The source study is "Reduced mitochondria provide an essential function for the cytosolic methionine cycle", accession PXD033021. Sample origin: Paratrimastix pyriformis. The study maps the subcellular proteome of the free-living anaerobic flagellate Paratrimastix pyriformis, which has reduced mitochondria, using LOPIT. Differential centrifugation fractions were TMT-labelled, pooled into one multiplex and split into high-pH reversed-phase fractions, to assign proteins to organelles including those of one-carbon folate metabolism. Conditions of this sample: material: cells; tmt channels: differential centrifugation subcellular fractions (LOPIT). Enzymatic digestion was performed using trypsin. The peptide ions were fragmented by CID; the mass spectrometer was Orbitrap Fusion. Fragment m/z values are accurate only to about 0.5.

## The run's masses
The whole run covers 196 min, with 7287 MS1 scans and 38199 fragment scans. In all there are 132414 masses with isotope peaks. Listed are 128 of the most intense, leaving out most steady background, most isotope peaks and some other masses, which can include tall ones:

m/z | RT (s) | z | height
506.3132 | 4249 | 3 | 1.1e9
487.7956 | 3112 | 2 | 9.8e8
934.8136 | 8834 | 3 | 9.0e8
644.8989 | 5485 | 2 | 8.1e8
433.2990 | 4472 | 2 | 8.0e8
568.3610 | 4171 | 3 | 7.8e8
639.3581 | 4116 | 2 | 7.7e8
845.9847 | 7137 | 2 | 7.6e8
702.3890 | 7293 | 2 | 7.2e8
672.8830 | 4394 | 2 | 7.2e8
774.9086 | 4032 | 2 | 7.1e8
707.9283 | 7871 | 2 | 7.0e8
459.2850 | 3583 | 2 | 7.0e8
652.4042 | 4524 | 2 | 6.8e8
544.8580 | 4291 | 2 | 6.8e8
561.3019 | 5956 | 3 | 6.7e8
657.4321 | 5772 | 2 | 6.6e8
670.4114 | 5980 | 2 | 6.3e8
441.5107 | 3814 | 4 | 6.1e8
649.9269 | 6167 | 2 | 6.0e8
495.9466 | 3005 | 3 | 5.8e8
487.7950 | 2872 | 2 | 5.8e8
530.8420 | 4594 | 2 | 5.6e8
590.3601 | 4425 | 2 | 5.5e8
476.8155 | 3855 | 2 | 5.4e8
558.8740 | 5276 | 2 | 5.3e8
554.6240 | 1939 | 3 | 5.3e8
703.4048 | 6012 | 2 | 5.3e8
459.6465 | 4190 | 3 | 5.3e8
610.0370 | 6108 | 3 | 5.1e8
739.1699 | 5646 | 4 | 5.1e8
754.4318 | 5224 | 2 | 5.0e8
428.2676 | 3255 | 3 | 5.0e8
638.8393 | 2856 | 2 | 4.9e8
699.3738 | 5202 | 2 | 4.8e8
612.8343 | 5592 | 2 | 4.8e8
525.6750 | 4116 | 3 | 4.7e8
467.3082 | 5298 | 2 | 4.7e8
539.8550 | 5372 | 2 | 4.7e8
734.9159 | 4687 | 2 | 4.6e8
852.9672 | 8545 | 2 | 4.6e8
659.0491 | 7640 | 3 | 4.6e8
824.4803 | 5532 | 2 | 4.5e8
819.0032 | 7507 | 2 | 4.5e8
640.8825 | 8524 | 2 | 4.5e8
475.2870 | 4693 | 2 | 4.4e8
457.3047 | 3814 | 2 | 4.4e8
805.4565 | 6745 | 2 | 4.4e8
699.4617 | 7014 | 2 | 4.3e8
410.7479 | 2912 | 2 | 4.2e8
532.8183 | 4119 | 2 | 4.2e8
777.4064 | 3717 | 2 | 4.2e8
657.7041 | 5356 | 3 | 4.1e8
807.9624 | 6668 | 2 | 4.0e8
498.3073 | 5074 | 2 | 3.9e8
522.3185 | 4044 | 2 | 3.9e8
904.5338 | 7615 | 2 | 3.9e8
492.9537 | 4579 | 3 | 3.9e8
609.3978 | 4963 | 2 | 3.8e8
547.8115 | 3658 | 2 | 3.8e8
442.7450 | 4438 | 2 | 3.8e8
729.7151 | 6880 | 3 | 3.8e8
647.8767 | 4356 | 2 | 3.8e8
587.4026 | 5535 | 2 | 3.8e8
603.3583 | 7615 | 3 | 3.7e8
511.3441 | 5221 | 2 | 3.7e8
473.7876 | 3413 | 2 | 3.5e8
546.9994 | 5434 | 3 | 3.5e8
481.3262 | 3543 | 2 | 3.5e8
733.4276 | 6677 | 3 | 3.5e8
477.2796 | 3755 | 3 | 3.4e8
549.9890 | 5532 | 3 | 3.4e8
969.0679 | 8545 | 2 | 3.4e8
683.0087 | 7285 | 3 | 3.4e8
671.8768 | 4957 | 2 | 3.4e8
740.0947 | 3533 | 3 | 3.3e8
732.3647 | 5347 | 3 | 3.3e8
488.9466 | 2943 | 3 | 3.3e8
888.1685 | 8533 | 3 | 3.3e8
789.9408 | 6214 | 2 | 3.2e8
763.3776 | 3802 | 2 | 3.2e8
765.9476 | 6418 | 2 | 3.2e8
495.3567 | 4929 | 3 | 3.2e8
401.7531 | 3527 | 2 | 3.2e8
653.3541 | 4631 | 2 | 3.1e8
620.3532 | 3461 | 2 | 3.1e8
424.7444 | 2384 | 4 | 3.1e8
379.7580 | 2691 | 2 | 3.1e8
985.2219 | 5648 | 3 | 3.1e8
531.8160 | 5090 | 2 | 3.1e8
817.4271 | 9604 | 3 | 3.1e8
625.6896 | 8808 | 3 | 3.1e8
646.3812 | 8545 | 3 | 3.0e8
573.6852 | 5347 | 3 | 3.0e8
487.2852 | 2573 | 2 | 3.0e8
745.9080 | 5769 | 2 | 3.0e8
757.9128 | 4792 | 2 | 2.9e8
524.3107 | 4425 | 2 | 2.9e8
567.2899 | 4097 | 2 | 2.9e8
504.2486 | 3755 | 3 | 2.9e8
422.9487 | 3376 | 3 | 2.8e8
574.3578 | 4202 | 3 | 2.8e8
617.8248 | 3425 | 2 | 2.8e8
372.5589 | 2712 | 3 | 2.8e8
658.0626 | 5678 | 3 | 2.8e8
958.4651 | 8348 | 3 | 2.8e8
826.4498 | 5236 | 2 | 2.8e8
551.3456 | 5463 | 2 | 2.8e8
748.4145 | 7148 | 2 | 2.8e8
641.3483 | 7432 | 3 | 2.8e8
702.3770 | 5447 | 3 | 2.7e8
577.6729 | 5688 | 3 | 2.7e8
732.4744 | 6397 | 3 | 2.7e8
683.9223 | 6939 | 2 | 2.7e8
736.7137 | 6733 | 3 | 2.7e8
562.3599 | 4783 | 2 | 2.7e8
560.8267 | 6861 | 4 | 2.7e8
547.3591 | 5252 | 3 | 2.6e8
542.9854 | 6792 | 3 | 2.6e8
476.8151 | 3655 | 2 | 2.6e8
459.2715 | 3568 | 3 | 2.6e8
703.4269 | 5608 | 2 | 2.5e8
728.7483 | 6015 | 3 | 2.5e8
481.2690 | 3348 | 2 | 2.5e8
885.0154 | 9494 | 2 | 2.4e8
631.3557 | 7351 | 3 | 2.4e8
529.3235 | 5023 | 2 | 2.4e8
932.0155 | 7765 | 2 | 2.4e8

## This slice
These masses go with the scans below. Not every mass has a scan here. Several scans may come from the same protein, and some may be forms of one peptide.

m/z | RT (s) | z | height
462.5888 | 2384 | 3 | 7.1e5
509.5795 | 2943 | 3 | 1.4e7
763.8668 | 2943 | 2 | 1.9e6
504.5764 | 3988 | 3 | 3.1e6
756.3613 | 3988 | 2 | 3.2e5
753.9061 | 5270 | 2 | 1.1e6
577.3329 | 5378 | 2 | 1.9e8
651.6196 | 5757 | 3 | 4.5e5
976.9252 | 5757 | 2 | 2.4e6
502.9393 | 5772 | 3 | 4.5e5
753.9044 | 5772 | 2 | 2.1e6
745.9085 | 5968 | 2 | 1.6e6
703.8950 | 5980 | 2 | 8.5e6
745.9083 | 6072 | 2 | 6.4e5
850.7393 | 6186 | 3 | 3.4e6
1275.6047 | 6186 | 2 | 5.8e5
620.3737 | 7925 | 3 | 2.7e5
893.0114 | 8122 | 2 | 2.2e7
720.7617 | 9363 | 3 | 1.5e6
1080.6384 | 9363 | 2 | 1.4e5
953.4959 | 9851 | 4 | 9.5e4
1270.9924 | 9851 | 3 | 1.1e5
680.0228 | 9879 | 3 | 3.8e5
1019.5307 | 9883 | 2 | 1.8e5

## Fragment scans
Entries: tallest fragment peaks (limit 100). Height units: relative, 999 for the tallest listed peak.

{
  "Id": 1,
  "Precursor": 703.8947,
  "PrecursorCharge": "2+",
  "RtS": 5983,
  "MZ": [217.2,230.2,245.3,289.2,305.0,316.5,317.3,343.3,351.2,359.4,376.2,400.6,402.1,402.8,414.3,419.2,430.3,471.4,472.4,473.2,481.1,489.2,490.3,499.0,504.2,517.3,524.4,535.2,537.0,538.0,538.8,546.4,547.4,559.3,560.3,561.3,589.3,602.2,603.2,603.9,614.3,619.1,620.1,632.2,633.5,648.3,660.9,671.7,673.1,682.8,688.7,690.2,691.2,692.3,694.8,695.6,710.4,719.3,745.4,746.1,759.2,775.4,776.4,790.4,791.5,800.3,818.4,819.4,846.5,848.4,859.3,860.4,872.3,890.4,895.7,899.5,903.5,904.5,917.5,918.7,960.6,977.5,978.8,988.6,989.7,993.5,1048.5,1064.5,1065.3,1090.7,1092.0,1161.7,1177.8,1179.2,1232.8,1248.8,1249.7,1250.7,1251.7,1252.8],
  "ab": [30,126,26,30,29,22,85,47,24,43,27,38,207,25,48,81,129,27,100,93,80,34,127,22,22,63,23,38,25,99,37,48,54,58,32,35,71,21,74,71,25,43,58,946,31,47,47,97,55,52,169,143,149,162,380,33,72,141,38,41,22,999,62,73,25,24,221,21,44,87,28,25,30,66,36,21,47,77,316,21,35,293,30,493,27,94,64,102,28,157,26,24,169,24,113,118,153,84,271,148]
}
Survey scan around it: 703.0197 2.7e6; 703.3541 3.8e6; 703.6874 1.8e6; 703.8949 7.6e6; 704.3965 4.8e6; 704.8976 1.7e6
Putative IDs:
- [TMT6plex]-LAFSAEEAIAR - 0.99
From: Pyruvate, phosphate dikinase (PPDK, A0SNX6)
Fragment annotation:
343.3  b1
359.4  y3
414.3  b2
430.3  y4
559.3  y5
561.3  b3
648.3  b4
694.8  precursor-H2O++
719.3  b5
846.5  y8
848.4  b6
977.5  b7
993.5  y9
1048.5  b8
1064.5  y10
1161.7  b9
1232.8  b10

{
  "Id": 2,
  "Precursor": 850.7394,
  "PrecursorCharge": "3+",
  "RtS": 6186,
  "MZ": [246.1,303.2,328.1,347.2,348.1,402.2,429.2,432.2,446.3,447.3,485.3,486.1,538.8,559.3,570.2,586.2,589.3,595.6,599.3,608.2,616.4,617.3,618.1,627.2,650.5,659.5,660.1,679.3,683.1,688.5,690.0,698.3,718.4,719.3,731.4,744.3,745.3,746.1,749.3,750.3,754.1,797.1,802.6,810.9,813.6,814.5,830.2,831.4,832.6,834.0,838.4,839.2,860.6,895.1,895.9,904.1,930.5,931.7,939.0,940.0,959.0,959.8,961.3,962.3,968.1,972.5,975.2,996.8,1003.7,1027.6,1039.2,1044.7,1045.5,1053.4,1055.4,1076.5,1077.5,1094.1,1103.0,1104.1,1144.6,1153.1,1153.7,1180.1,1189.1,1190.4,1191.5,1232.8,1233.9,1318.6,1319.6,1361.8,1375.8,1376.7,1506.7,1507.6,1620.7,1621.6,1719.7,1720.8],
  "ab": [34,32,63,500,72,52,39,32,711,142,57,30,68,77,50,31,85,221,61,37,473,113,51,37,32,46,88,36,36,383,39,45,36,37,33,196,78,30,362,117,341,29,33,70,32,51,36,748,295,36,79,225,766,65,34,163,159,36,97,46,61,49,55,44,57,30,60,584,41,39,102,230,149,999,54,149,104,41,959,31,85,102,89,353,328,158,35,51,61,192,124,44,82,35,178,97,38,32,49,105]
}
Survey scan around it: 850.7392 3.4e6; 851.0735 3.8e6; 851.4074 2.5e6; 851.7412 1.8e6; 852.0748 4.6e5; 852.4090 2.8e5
Putative IDs:
- [TMT6plex]-EETC[Carbamidomethyl]PDDIEGMNVSQGIVTAR - 0.99
From: Pyruvate, phosphate dikinase (PPDK, A0SNX6)
Fragment annotation:
246.1  y2
347.2  y3
446.3  y4
447.3  y4 13C
559.3  y5
589.3  b3
616.4  y6
617.3  y6 13C
660.1  b9++
688.5  b10++
731.4  b4-H2O
744.3  y7
745.3  y7 13C
749.3  b4
750.3  b4 13C
754.1  b11++
810.9  b12++
814.5  y8-NH3
831.4  y8
860.6  b13++
904.1  b14++
930.5  y9
931.7  y9 13C
961.3  b6
968.1  b15++
996.8  b16++
1044.7  y10
1045.5  y10 13C
1053.4  b17++
1076.5  b7
1077.5  b7 13C
1153.1  b19++
1232.8  y12
1318.6  b9
1319.6  b9 13C
1361.8  y13
1375.8  b10
1376.7  b10 13C
1506.7  b11
1507.6  b11 13C
1620.7  b12
1621.6  b12 13C
1719.7  b13

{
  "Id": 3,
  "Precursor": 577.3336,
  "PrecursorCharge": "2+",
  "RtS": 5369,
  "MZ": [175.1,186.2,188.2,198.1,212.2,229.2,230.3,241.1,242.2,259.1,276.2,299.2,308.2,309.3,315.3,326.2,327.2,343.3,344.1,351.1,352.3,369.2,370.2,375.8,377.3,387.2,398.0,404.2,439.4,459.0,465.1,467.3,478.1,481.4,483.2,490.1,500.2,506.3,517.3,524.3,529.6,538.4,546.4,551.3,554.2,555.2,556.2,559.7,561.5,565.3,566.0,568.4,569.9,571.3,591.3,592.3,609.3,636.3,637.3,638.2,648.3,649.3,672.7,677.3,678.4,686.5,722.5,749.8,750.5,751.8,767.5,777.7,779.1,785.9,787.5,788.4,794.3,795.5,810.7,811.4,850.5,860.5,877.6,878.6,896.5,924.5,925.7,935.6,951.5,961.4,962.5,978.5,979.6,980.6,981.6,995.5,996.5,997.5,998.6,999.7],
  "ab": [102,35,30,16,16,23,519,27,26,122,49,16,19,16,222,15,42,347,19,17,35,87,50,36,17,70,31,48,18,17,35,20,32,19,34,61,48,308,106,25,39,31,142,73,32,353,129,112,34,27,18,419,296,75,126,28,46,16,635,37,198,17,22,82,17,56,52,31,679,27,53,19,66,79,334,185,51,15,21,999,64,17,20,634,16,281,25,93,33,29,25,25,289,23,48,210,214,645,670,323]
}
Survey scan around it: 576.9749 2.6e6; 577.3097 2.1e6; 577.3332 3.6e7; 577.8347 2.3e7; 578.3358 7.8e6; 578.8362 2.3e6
Putative IDs:
- [TMT6plex]-LYMLQTR - 0.99
From: Pyruvate, phosphate dikinase (PPDK, A0SNX6)
Fragment annotation:
175.1  y1
259.1  y4++ or y2-NH3
276.2  y2
315.3  a1
343.3  b1
387.2  y3-NH3
404.2  y3
506.3  b2
517.3  y4
568.4  precursor-H2O++
609.3  a3
637.3  b3
638.2  b3 13C
648.3  y5
649.3  y5 13C
722.5  a4
750.5  b4
811.4  y6
850.5  a5
878.6  b5
979.6  b6
980.6  b6 13C

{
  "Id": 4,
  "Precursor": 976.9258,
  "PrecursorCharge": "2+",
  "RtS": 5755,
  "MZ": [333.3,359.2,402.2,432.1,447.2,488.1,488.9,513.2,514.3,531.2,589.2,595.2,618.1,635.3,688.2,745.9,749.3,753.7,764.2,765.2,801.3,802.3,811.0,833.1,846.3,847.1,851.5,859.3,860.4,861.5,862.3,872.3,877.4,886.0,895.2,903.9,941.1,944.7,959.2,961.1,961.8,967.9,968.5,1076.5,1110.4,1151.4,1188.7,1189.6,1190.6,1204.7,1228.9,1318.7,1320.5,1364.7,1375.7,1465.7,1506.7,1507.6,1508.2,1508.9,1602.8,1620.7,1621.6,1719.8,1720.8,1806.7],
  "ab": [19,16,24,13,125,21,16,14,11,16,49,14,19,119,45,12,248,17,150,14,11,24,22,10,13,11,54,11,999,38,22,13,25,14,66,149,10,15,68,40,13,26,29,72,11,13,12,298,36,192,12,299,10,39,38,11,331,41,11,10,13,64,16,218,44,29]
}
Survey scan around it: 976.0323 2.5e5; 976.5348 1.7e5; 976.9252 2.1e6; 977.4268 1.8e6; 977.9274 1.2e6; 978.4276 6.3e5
Relative to scan 2, the neutral mass is about 597.36 Da lighter. The peaks in common include scan 2's b3, b4, b7, b9, b10, b11, b12 and b13. Shifted by that mass: scan 2's y10 to 447.2 (y4 here), y12 to 635.3 (y6 here), y13 to 764.2 (y7 here).
Putative IDs:
- [TMT6plex]-EETC[Carbamidomethyl]PDDIEGMNVSQ - 0.99
From: Pyruvate, phosphate dikinase (PPDK, A0SNX6)
Fragment annotation:
447.2  y4
488.1  b2
589.2  b3
635.3  y6
749.3  b4
764.2  y7
765.2  y7 13C
860.4  y8-NH3
861.5  y8-NH3 13C
877.4  y8
967.9  precursor-H2O++
1076.5  b7
1189.6  b8
1190.6  b8 13C
1204.7  y11
1318.7  b9
1364.7  y12
1375.7  b10
1506.7  b11
1507.6  b11 13C
1620.7  b12
1621.6  b12 13C
1719.8  b13
1720.8  b13 13C
1806.7  b14

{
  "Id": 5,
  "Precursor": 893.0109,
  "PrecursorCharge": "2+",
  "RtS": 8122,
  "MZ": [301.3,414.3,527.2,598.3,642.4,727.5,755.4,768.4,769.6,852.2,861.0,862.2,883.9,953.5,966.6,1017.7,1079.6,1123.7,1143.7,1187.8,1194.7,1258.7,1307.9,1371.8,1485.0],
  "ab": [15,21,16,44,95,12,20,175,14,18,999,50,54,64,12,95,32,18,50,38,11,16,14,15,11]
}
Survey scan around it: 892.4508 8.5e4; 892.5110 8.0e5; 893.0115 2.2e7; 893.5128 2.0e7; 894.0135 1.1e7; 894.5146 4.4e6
Putative IDs:
- [TMT6plex]-ALLDIM[Oxidation]DGLPVNIR - 0.50
- [TMT6plex]-AILDIM[Oxidation]DGLPVNIR - 0.50
The I/L forms fit the peaks equally well.
From: Pyruvate, phosphate dikinase (PPDK, A0SNX6)
Fragment annotation (top candidate):
301.3  b1
414.3  b2
598.3  y5
642.4  b4
755.4  b5
768.4  y7
769.6  y7 13C
883.9  precursor-H2O++
1017.7  b7
1143.7  y10
1187.8  b9

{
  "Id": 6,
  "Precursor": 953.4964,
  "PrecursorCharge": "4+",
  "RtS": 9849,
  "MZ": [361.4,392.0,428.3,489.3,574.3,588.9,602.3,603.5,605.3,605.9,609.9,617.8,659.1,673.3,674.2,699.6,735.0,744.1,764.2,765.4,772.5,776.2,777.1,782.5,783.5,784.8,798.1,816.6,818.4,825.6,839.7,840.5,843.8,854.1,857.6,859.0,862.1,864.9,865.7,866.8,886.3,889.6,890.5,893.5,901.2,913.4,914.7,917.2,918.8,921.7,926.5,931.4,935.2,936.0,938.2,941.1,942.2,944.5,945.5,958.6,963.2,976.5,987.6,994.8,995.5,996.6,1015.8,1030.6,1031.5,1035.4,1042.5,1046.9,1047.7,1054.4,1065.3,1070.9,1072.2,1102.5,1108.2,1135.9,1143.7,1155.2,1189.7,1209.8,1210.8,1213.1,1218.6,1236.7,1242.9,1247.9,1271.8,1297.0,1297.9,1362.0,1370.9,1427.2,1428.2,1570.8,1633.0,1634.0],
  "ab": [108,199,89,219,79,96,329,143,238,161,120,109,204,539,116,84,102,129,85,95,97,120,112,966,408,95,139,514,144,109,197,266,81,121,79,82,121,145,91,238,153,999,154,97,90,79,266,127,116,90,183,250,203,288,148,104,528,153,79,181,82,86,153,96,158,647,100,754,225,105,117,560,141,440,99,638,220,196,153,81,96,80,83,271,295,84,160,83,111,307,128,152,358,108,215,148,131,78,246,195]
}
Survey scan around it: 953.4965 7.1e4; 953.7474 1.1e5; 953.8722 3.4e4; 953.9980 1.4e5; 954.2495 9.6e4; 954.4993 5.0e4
Putative IDs:
- [TMT6plex]-ITLPDGTHLGN[Deamidated]TDIVTLDGGSGEVFLGEVAIQDAR - 0.85
- anything else - 0.15
From: Pyruvate, phosphate dikinase (PPDK, A0SNX6)
Fragment annotation:
361.4  y3
489.3  y4
602.3  y5
673.3  y6
674.2  y6 13C
772.5  y7
889.6  b15++
958.6  y9
996.6  b17++
1054.4  b18++
1218.6  y11
1247.9  b23++
1370.9  b25++
1427.2  b26++

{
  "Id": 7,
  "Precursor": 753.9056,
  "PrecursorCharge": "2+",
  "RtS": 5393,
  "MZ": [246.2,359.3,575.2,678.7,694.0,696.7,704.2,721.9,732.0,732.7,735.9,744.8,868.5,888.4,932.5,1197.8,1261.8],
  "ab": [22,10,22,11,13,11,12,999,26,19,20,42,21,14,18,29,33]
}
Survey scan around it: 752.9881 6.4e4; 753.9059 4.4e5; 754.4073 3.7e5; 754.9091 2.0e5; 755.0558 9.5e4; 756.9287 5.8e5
Putative IDs:
- [TMT6plex]-EM[Oxidation]IIAETVEAR - 0.90
From: Pyruvate, phosphate dikinase (PPDK, A0SNX6)
Fragment annotation:
246.2  y2
359.3  b1
744.8  precursor-H2O++
932.5  b6
1261.8  b9

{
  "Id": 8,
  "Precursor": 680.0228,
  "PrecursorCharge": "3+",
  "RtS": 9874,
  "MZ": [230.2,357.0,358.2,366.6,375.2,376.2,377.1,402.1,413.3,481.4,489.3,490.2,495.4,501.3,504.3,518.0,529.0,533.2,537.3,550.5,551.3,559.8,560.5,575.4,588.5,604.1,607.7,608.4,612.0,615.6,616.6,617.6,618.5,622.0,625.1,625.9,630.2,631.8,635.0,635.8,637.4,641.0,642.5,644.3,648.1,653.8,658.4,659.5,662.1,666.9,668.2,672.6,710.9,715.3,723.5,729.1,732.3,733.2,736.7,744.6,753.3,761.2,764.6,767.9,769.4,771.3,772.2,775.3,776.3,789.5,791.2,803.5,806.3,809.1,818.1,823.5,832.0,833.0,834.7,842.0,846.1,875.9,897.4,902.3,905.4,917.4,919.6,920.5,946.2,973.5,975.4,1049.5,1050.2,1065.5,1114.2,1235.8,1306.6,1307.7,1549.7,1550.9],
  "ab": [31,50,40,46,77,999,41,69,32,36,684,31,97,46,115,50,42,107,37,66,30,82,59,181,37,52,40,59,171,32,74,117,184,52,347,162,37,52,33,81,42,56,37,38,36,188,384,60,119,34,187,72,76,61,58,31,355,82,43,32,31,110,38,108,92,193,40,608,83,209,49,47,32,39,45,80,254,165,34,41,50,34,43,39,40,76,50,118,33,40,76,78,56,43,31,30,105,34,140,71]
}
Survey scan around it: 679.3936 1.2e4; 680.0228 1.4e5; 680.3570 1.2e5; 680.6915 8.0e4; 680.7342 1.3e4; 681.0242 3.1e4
Putative IDs:
- VEGAFATIMEWANEIK[TMT6plex] - 0.99
From: Pyruvate, phosphate dikinase (PPDK, A0SNX6)
Fragment annotation:
376.2  y1
377.1  y1 13C
489.3  y2
490.2  y2 13C
495.4  y6++
504.3  b5
559.8  y7++
575.4  b6
618.5  y3 or b11++
625.1  y8++
653.8  b12++
658.4  b7-H2O
659.5  b7-H2O 13C
710.9  b13++
732.3  y4 or y10++
767.9  y11++
775.3  b14++
789.5  b8
803.5  y5
832.0  b15++
920.5  b9
1049.5  b10
1306.6  b12
1307.7  b12 13C
1549.7  b14
1550.9  b14 13C

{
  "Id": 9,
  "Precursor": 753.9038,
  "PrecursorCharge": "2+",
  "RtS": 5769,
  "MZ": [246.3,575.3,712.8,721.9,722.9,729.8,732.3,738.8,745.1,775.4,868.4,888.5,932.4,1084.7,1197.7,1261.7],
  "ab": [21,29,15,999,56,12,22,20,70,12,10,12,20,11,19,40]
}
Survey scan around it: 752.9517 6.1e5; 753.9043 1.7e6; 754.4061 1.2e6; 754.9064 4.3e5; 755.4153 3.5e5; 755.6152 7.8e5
Putative IDs:
- [TMT6plex]-EM[Oxidation]IIAETVEAR - 0.90
From: Pyruvate, phosphate dikinase (PPDK, A0SNX6)
Fragment annotation:
246.3  y2
575.3  y5
732.3  b4
745.1  precursor-H2O++
1261.7  b9

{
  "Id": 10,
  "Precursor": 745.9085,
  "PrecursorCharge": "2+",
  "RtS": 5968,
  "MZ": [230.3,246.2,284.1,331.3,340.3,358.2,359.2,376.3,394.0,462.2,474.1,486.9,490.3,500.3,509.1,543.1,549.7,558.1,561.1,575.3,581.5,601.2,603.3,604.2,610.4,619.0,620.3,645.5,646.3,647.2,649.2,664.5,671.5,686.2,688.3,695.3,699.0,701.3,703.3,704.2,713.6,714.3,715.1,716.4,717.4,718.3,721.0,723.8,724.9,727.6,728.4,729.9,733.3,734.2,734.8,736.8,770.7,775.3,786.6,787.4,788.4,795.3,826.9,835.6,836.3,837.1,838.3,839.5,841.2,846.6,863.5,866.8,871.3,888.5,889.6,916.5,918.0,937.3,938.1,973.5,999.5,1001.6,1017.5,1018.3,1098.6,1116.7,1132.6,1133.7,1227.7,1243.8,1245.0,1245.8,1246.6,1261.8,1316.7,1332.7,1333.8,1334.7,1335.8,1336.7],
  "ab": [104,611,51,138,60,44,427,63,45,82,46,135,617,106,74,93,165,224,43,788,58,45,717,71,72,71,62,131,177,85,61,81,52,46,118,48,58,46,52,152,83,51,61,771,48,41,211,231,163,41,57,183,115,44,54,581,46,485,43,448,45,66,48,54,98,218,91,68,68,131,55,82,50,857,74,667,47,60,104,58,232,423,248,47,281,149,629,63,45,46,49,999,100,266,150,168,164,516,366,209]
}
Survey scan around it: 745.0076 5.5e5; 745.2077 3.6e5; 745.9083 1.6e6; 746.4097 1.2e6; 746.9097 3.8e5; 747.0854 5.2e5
Compared with scan 9, this peptide measures about 15.99 Da lighter. Shared peaks include scan 9's y2 and y5. Moved by the same mass: that scan's b4 to 716.4, b9 to 1245.8.
Putative IDs:
- [TMT6plex]-EMIIAETVEAR - 0.99
From: Pyruvate, phosphate dikinase (PPDK, A0SNX6)
Fragment annotation:
246.2  y2
331.3  a1
358.2  y3-NH3
359.2  b1
462.2  a2
490.3  b2
575.3  y5
603.3  b3
604.2  b3 13C
686.2  y6-H2O
704.2  y6
716.4  b4
717.4  b4 13C
736.8  precursor-H2O++
775.3  y7
787.4  b5
788.4  b5 13C
888.5  y8
889.6  y8 13C
916.5  b6
999.5  b7-H2O
1001.6  y9
1017.5  b7
1018.3  b7 13C
1098.6  b8-H2O
1116.7  b8
1132.6  y10
1133.7  y10 13C
1227.7  b9-H2O
1245.8  b9
1246.6  b9 13C
1316.7  b10

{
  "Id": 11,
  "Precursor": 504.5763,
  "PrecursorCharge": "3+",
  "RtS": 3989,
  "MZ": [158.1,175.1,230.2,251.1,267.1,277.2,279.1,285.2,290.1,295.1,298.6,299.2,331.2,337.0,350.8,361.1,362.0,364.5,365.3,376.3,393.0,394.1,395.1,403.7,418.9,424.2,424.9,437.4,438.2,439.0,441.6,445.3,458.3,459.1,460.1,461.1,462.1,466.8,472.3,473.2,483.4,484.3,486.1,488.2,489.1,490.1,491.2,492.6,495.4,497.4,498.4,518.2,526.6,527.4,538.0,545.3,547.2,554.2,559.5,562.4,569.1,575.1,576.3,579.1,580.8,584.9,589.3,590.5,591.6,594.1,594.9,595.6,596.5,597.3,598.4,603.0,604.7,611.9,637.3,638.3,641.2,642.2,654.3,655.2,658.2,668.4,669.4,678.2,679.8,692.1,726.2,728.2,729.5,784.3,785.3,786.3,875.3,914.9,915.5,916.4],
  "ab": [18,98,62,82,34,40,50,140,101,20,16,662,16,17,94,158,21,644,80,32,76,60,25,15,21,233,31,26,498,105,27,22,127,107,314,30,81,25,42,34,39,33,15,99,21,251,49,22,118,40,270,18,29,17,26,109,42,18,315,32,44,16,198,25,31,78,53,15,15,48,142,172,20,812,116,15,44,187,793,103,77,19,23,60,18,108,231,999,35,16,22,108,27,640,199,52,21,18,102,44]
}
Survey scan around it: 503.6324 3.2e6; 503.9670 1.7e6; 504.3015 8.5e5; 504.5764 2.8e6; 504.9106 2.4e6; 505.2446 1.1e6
Putative IDs:
- [TMT6plex]-TEHMFFQ[Deamidated]GER - 0.99
From: Pyruvate, phosphate dikinase (PPDK, A0SNX6)
Fragment annotation:
175.1  y1
299.2  b3++
361.1  y3
362.0  y3 13C
364.5  b4++
438.2  b5++
458.3  y7++
460.1  b2
461.1  b2 13C
490.1  y4
491.2  y4 13C
526.6  y8++
576.3  b7++
597.3  b3
598.4  b3 13C
604.7  b8++
637.3  y5
638.3  y5 13C
669.4  b9++
728.2  b4
784.3  y6
785.3  y6 13C
875.3  b5

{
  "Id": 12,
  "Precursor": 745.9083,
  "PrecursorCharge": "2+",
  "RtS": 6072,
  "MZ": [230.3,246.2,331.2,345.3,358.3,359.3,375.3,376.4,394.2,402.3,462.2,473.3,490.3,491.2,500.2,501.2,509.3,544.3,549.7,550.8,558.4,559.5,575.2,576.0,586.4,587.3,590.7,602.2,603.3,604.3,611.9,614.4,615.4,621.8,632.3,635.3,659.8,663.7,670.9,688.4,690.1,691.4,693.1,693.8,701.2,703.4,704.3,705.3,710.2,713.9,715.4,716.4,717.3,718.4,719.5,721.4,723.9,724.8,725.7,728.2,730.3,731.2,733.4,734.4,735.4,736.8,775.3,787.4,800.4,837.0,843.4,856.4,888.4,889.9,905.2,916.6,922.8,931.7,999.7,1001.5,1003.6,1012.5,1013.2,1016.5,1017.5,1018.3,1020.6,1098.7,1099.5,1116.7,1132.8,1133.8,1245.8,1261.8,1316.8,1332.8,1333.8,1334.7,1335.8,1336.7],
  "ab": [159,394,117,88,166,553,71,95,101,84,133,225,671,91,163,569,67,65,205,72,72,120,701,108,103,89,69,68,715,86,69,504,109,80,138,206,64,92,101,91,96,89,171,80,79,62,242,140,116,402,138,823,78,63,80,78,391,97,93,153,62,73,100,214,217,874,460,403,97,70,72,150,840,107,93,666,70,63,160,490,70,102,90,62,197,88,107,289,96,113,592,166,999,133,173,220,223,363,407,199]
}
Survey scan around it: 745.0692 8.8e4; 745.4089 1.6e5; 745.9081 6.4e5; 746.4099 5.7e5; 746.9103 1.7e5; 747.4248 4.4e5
Same precursor as scan 10, but 2 min later. The peaks in common include scan 10's b10, y2, y5, y6, y7, y8, y9 and y10.
Putative IDs:
- [TMT6plex]-EMIIAETVEAR - 0.99
From: Pyruvate, phosphate dikinase (PPDK, A0SNX6)
Fragment annotation:
246.2  y2
331.2  a1
359.3  b1
375.3  y3
462.2  a2
490.3  b2
491.2  b2 13C
501.2  y9++
575.2  y5
576.0  y5 13C
603.3  b3
604.3  b3 13C
688.4  a4
704.3  y6
705.3  y6 13C
716.4  b4
717.3  b4 13C
736.8  precursor-H2O++
775.3  y7
787.4  b5
888.4  y8
916.6  b6
1001.5  y9
1017.5  b7
1018.3  b7 13C
1098.7  b8-H2O
1116.7  b8
1132.8  y10
1133.8  y10 13C
1245.8  b9
1316.8  b10

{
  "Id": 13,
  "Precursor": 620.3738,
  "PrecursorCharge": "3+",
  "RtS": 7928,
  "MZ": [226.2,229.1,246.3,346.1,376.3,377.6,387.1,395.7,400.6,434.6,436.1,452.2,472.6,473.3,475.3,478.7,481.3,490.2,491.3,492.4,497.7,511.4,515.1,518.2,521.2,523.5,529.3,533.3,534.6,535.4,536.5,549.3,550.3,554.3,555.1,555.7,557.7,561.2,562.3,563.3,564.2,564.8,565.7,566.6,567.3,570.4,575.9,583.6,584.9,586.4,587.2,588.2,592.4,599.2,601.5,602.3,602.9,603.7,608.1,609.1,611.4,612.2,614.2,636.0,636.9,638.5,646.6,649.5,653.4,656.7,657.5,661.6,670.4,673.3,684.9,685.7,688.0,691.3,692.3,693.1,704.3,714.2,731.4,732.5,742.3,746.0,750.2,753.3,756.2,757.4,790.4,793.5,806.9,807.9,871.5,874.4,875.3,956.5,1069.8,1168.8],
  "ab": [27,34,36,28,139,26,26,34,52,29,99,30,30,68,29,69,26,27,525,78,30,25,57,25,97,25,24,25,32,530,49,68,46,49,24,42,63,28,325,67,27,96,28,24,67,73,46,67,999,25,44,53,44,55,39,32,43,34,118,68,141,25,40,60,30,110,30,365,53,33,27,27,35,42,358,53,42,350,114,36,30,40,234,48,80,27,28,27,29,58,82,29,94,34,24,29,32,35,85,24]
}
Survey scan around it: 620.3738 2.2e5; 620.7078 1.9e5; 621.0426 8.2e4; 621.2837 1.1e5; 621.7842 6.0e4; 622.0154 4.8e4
Putative IDs:
- [TMT6plex]-QLLFPQLVEADK[TMT6plex] - 0.99
From: Pyruvate, phosphate dikinase (PPDK, A0SNX6)
Fragment annotation:
376.3  y1
473.3  y2-H2O
491.3  y2
492.4  y2 13C
535.4  b7++
562.3  y3
563.3  y3 13C
564.8  y8++
567.3  b3-NH3
584.9  b8++
638.5  y9++
649.5  b9++
684.9  b10++
691.3  y4
692.3  y4 13C
731.4  b4
732.5  b4 13C
790.4  y5
956.5  b6
1168.8  b8

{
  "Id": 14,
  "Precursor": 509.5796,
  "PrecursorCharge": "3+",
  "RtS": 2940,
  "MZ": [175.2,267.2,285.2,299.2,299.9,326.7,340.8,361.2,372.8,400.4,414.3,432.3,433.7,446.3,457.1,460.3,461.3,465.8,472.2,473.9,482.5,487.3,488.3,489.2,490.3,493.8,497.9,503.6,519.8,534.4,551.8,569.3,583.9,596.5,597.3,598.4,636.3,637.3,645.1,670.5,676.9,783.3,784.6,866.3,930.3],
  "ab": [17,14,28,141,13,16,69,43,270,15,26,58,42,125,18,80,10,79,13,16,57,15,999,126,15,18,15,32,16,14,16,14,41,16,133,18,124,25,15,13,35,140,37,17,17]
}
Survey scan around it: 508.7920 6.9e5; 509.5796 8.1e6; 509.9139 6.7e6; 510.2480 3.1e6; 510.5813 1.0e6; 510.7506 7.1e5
Compared with scan 11, the neutral mass is about 15.01 Da heavier. Shared peaks include scan 11's b2, b3, b3++ and y3. Shifted by that mass, divided by the ion's charge: scan 11's b7++ to 583.9, b9++ to 676.9, y7++ to 465.8.
Putative IDs:
- [TMT6plex]-TEHM[Oxidation]FFQGER - 0.99
From: Pyruvate, phosphate dikinase (PPDK, A0SNX6)
Fragment annotation:
299.2  b3++
361.2  y3
372.8  b4++
432.3  a2
446.3  b5++
460.3  b2
461.3  b2 13C
465.8  y7++
489.2  y4
490.3  y4 13C
503.6  precursor-H2O+++
583.9  b7++
597.3  b3
598.4  b3 13C
636.3  y5
637.3  y5 13C
676.9  b9++
783.3  y6

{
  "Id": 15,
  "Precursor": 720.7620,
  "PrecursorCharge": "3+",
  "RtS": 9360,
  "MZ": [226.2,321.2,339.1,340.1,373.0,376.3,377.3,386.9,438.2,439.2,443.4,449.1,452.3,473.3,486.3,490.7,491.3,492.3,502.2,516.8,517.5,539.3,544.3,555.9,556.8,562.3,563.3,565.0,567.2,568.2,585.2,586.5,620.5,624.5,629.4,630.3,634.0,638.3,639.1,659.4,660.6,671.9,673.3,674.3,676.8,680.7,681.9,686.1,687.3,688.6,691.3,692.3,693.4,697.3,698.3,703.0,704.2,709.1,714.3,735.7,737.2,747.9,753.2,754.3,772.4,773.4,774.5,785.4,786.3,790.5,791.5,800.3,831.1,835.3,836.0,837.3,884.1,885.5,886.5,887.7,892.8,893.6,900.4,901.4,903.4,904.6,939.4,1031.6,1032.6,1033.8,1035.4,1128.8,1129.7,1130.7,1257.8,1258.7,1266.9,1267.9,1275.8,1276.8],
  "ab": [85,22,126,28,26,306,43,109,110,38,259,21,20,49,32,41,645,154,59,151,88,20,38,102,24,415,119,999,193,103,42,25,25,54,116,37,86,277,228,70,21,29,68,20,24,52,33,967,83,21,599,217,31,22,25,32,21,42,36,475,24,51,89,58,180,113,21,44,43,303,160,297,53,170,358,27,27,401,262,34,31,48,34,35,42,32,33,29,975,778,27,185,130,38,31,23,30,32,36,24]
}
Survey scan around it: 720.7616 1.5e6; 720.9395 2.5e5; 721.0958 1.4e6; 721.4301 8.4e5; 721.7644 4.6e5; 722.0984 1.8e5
Relative to scan 13, the neutral mass is about 301.16 Da heavier. Shared peaks include that scan's y1, y2, y3, y4, y5, y8++ and y9++. Shifted by that mass, divided by the ion's charge: scan 13's b4 to 1032.6 (b7 here), b7++ to 686.1 (b10++ here), b8++ to 735.7 (b11++ here), b9++ to 800.3 (b12++ here).
Putative IDs:
- [TMT6plex]-SLTQLLFPQLVEADK[TMT6plex] - 0.99
From: Pyruvate, phosphate dikinase (PPDK, A0SNX6)
Fragment annotation:
376.3  y1
377.3  y1 13C
386.9  b5++ or y5-H2O++
443.4  b6++ or y6-H2O++
452.3  y6++
473.3  y2-H2O
491.3  y2
492.3  y2 13C
516.8  b7++ or y7++
544.3  y3-H2O
555.9  y8-H2O++
562.3  y3
563.3  y3 13C
565.0  y8++
629.4  b9++ or y9-H2O++
638.3  y9++
659.4  b4
686.1  b10++
691.3  y4
692.3  y4 13C
735.7  b11++
772.4  b5 or y5-H2O
790.5  y5
791.5  y5 13C
800.3  b12++
836.0  b13++
885.5  b6
1031.6  y7
1032.6  b7
1033.8  b7 13C
1128.8  y8
1275.8  y9
1276.8  y9 13C

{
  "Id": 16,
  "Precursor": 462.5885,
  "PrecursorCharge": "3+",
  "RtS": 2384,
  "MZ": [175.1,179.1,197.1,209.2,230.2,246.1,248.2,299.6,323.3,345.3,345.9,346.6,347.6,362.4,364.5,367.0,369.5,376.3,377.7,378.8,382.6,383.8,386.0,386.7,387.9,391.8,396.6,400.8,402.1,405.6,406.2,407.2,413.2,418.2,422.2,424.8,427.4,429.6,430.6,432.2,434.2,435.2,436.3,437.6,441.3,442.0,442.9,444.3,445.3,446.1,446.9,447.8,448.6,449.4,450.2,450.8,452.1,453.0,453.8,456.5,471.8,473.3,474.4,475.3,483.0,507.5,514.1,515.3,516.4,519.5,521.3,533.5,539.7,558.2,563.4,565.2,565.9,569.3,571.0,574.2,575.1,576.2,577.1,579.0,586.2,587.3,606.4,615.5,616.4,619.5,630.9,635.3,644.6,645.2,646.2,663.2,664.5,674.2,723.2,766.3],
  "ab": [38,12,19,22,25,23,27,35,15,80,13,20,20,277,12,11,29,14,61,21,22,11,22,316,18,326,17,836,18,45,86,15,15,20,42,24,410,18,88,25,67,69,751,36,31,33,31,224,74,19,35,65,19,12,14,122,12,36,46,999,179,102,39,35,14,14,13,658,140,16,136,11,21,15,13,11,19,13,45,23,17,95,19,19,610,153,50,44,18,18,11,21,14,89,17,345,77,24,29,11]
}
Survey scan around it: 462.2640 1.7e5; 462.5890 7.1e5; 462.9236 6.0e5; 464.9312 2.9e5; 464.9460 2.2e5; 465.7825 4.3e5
Putative IDs:
- [TMT6plex]-GGMTSHAAVVAR - 0.99
From: Pyruvate, phosphate dikinase (PPDK, A0SNX6)
Fragment annotation:
175.1  y1
246.1  y2
345.3  y3
362.4  y7++
391.8  b6-H2O++
400.8  b6++
427.4  b7-H2O++
436.3  b7++
444.3  y4
445.3  y4 13C
471.8  b8++
515.3  y5
516.4  y5 13C
521.3  b9++
576.2  b4
577.1  b4 13C
586.2  y6
587.3  y6 13C
606.4  b11++
645.2  b5-H2O
646.2  b5-H2O 13C
663.2  b5
723.2  y7

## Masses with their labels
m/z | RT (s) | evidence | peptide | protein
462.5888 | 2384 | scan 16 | [TMT6plex]-GGMTSHAAVVAR | PPDK
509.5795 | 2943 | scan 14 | [TMT6plex]-TEHM[Oxidation]FFQGER | PPDK
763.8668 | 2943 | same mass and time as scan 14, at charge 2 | [TMT6plex]-TEHM[Oxidation]FFQGER | PPDK
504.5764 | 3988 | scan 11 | [TMT6plex]-TEHMFFQ[Deamidated]GER | PPDK
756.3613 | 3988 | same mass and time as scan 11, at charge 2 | [TMT6plex]-TEHMFFQ[Deamidated]GER | PPDK
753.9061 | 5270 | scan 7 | [TMT6plex]-EM[Oxidation]IIAETVEAR | PPDK
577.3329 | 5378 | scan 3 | [TMT6plex]-LYMLQTR | PPDK
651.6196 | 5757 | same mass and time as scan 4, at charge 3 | [TMT6plex]-EETC[Carbamidomethyl]PDDIEGMNVSQ | PPDK
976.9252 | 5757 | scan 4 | [TMT6plex]-EETC[Carbamidomethyl]PDDIEGMNVSQ | PPDK
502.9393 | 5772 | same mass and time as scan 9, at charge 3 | [TMT6plex]-EM[Oxidation]IIAETVEAR | PPDK
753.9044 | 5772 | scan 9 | [TMT6plex]-EM[Oxidation]IIAETVEAR | PPDK
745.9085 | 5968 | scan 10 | [TMT6plex]-EMIIAETVEAR | PPDK
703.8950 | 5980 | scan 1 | [TMT6plex]-LAFSAEEAIAR | PPDK
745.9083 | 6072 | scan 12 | [TMT6plex]-EMIIAETVEAR | PPDK
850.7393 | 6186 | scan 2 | [TMT6plex]-EETC[Carbamidomethyl]PDDIEGMNVSQGIVTAR | PPDK
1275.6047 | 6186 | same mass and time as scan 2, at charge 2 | [TMT6plex]-EETC[Carbamidomethyl]PDDIEGMNVSQGIVTAR | PPDK
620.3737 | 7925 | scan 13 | [TMT6plex]-QLLFPQLVEADK[TMT6plex] | PPDK
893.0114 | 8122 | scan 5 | [TMT6plex]-ALLDIM[Oxidation]DGLPVNIR (I or L uncertain) | PPDK
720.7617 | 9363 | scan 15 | [TMT6plex]-SLTQLLFPQLVEADK[TMT6plex] | PPDK
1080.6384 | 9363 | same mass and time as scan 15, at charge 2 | [TMT6plex]-SLTQLLFPQLVEADK[TMT6plex] | PPDK
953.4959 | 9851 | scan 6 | [TMT6plex]-ITLPDGTHLGN[Deamidated]TDIVTLDGGSGEVFLGEVAIQDAR | PPDK
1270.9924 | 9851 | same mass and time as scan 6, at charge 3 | [TMT6plex]-ITLPDGTHLGN[Deamidated]TDIVTLDGGSGEVFLGEVAIQDAR | PPDK
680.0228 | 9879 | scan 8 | VEGAFATIMEWANEIK[TMT6plex] | PPDK
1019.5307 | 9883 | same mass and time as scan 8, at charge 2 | VEGAFATIMEWANEIK[TMT6plex] | PPDK

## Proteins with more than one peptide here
- Scans 1, 2, 3, 4, 5, 6, 7, 8, 9, 10, 11, 12, 13, 14, 15 and 16: 12 peptides of Pyruvate, phosphate dikinase (PPDK, A0SNX6). These scans cover residues 325-331, 366-380, 401-411, 423-455, 477-527, 557-566, 572-582 and 599-612 of its 878 residues.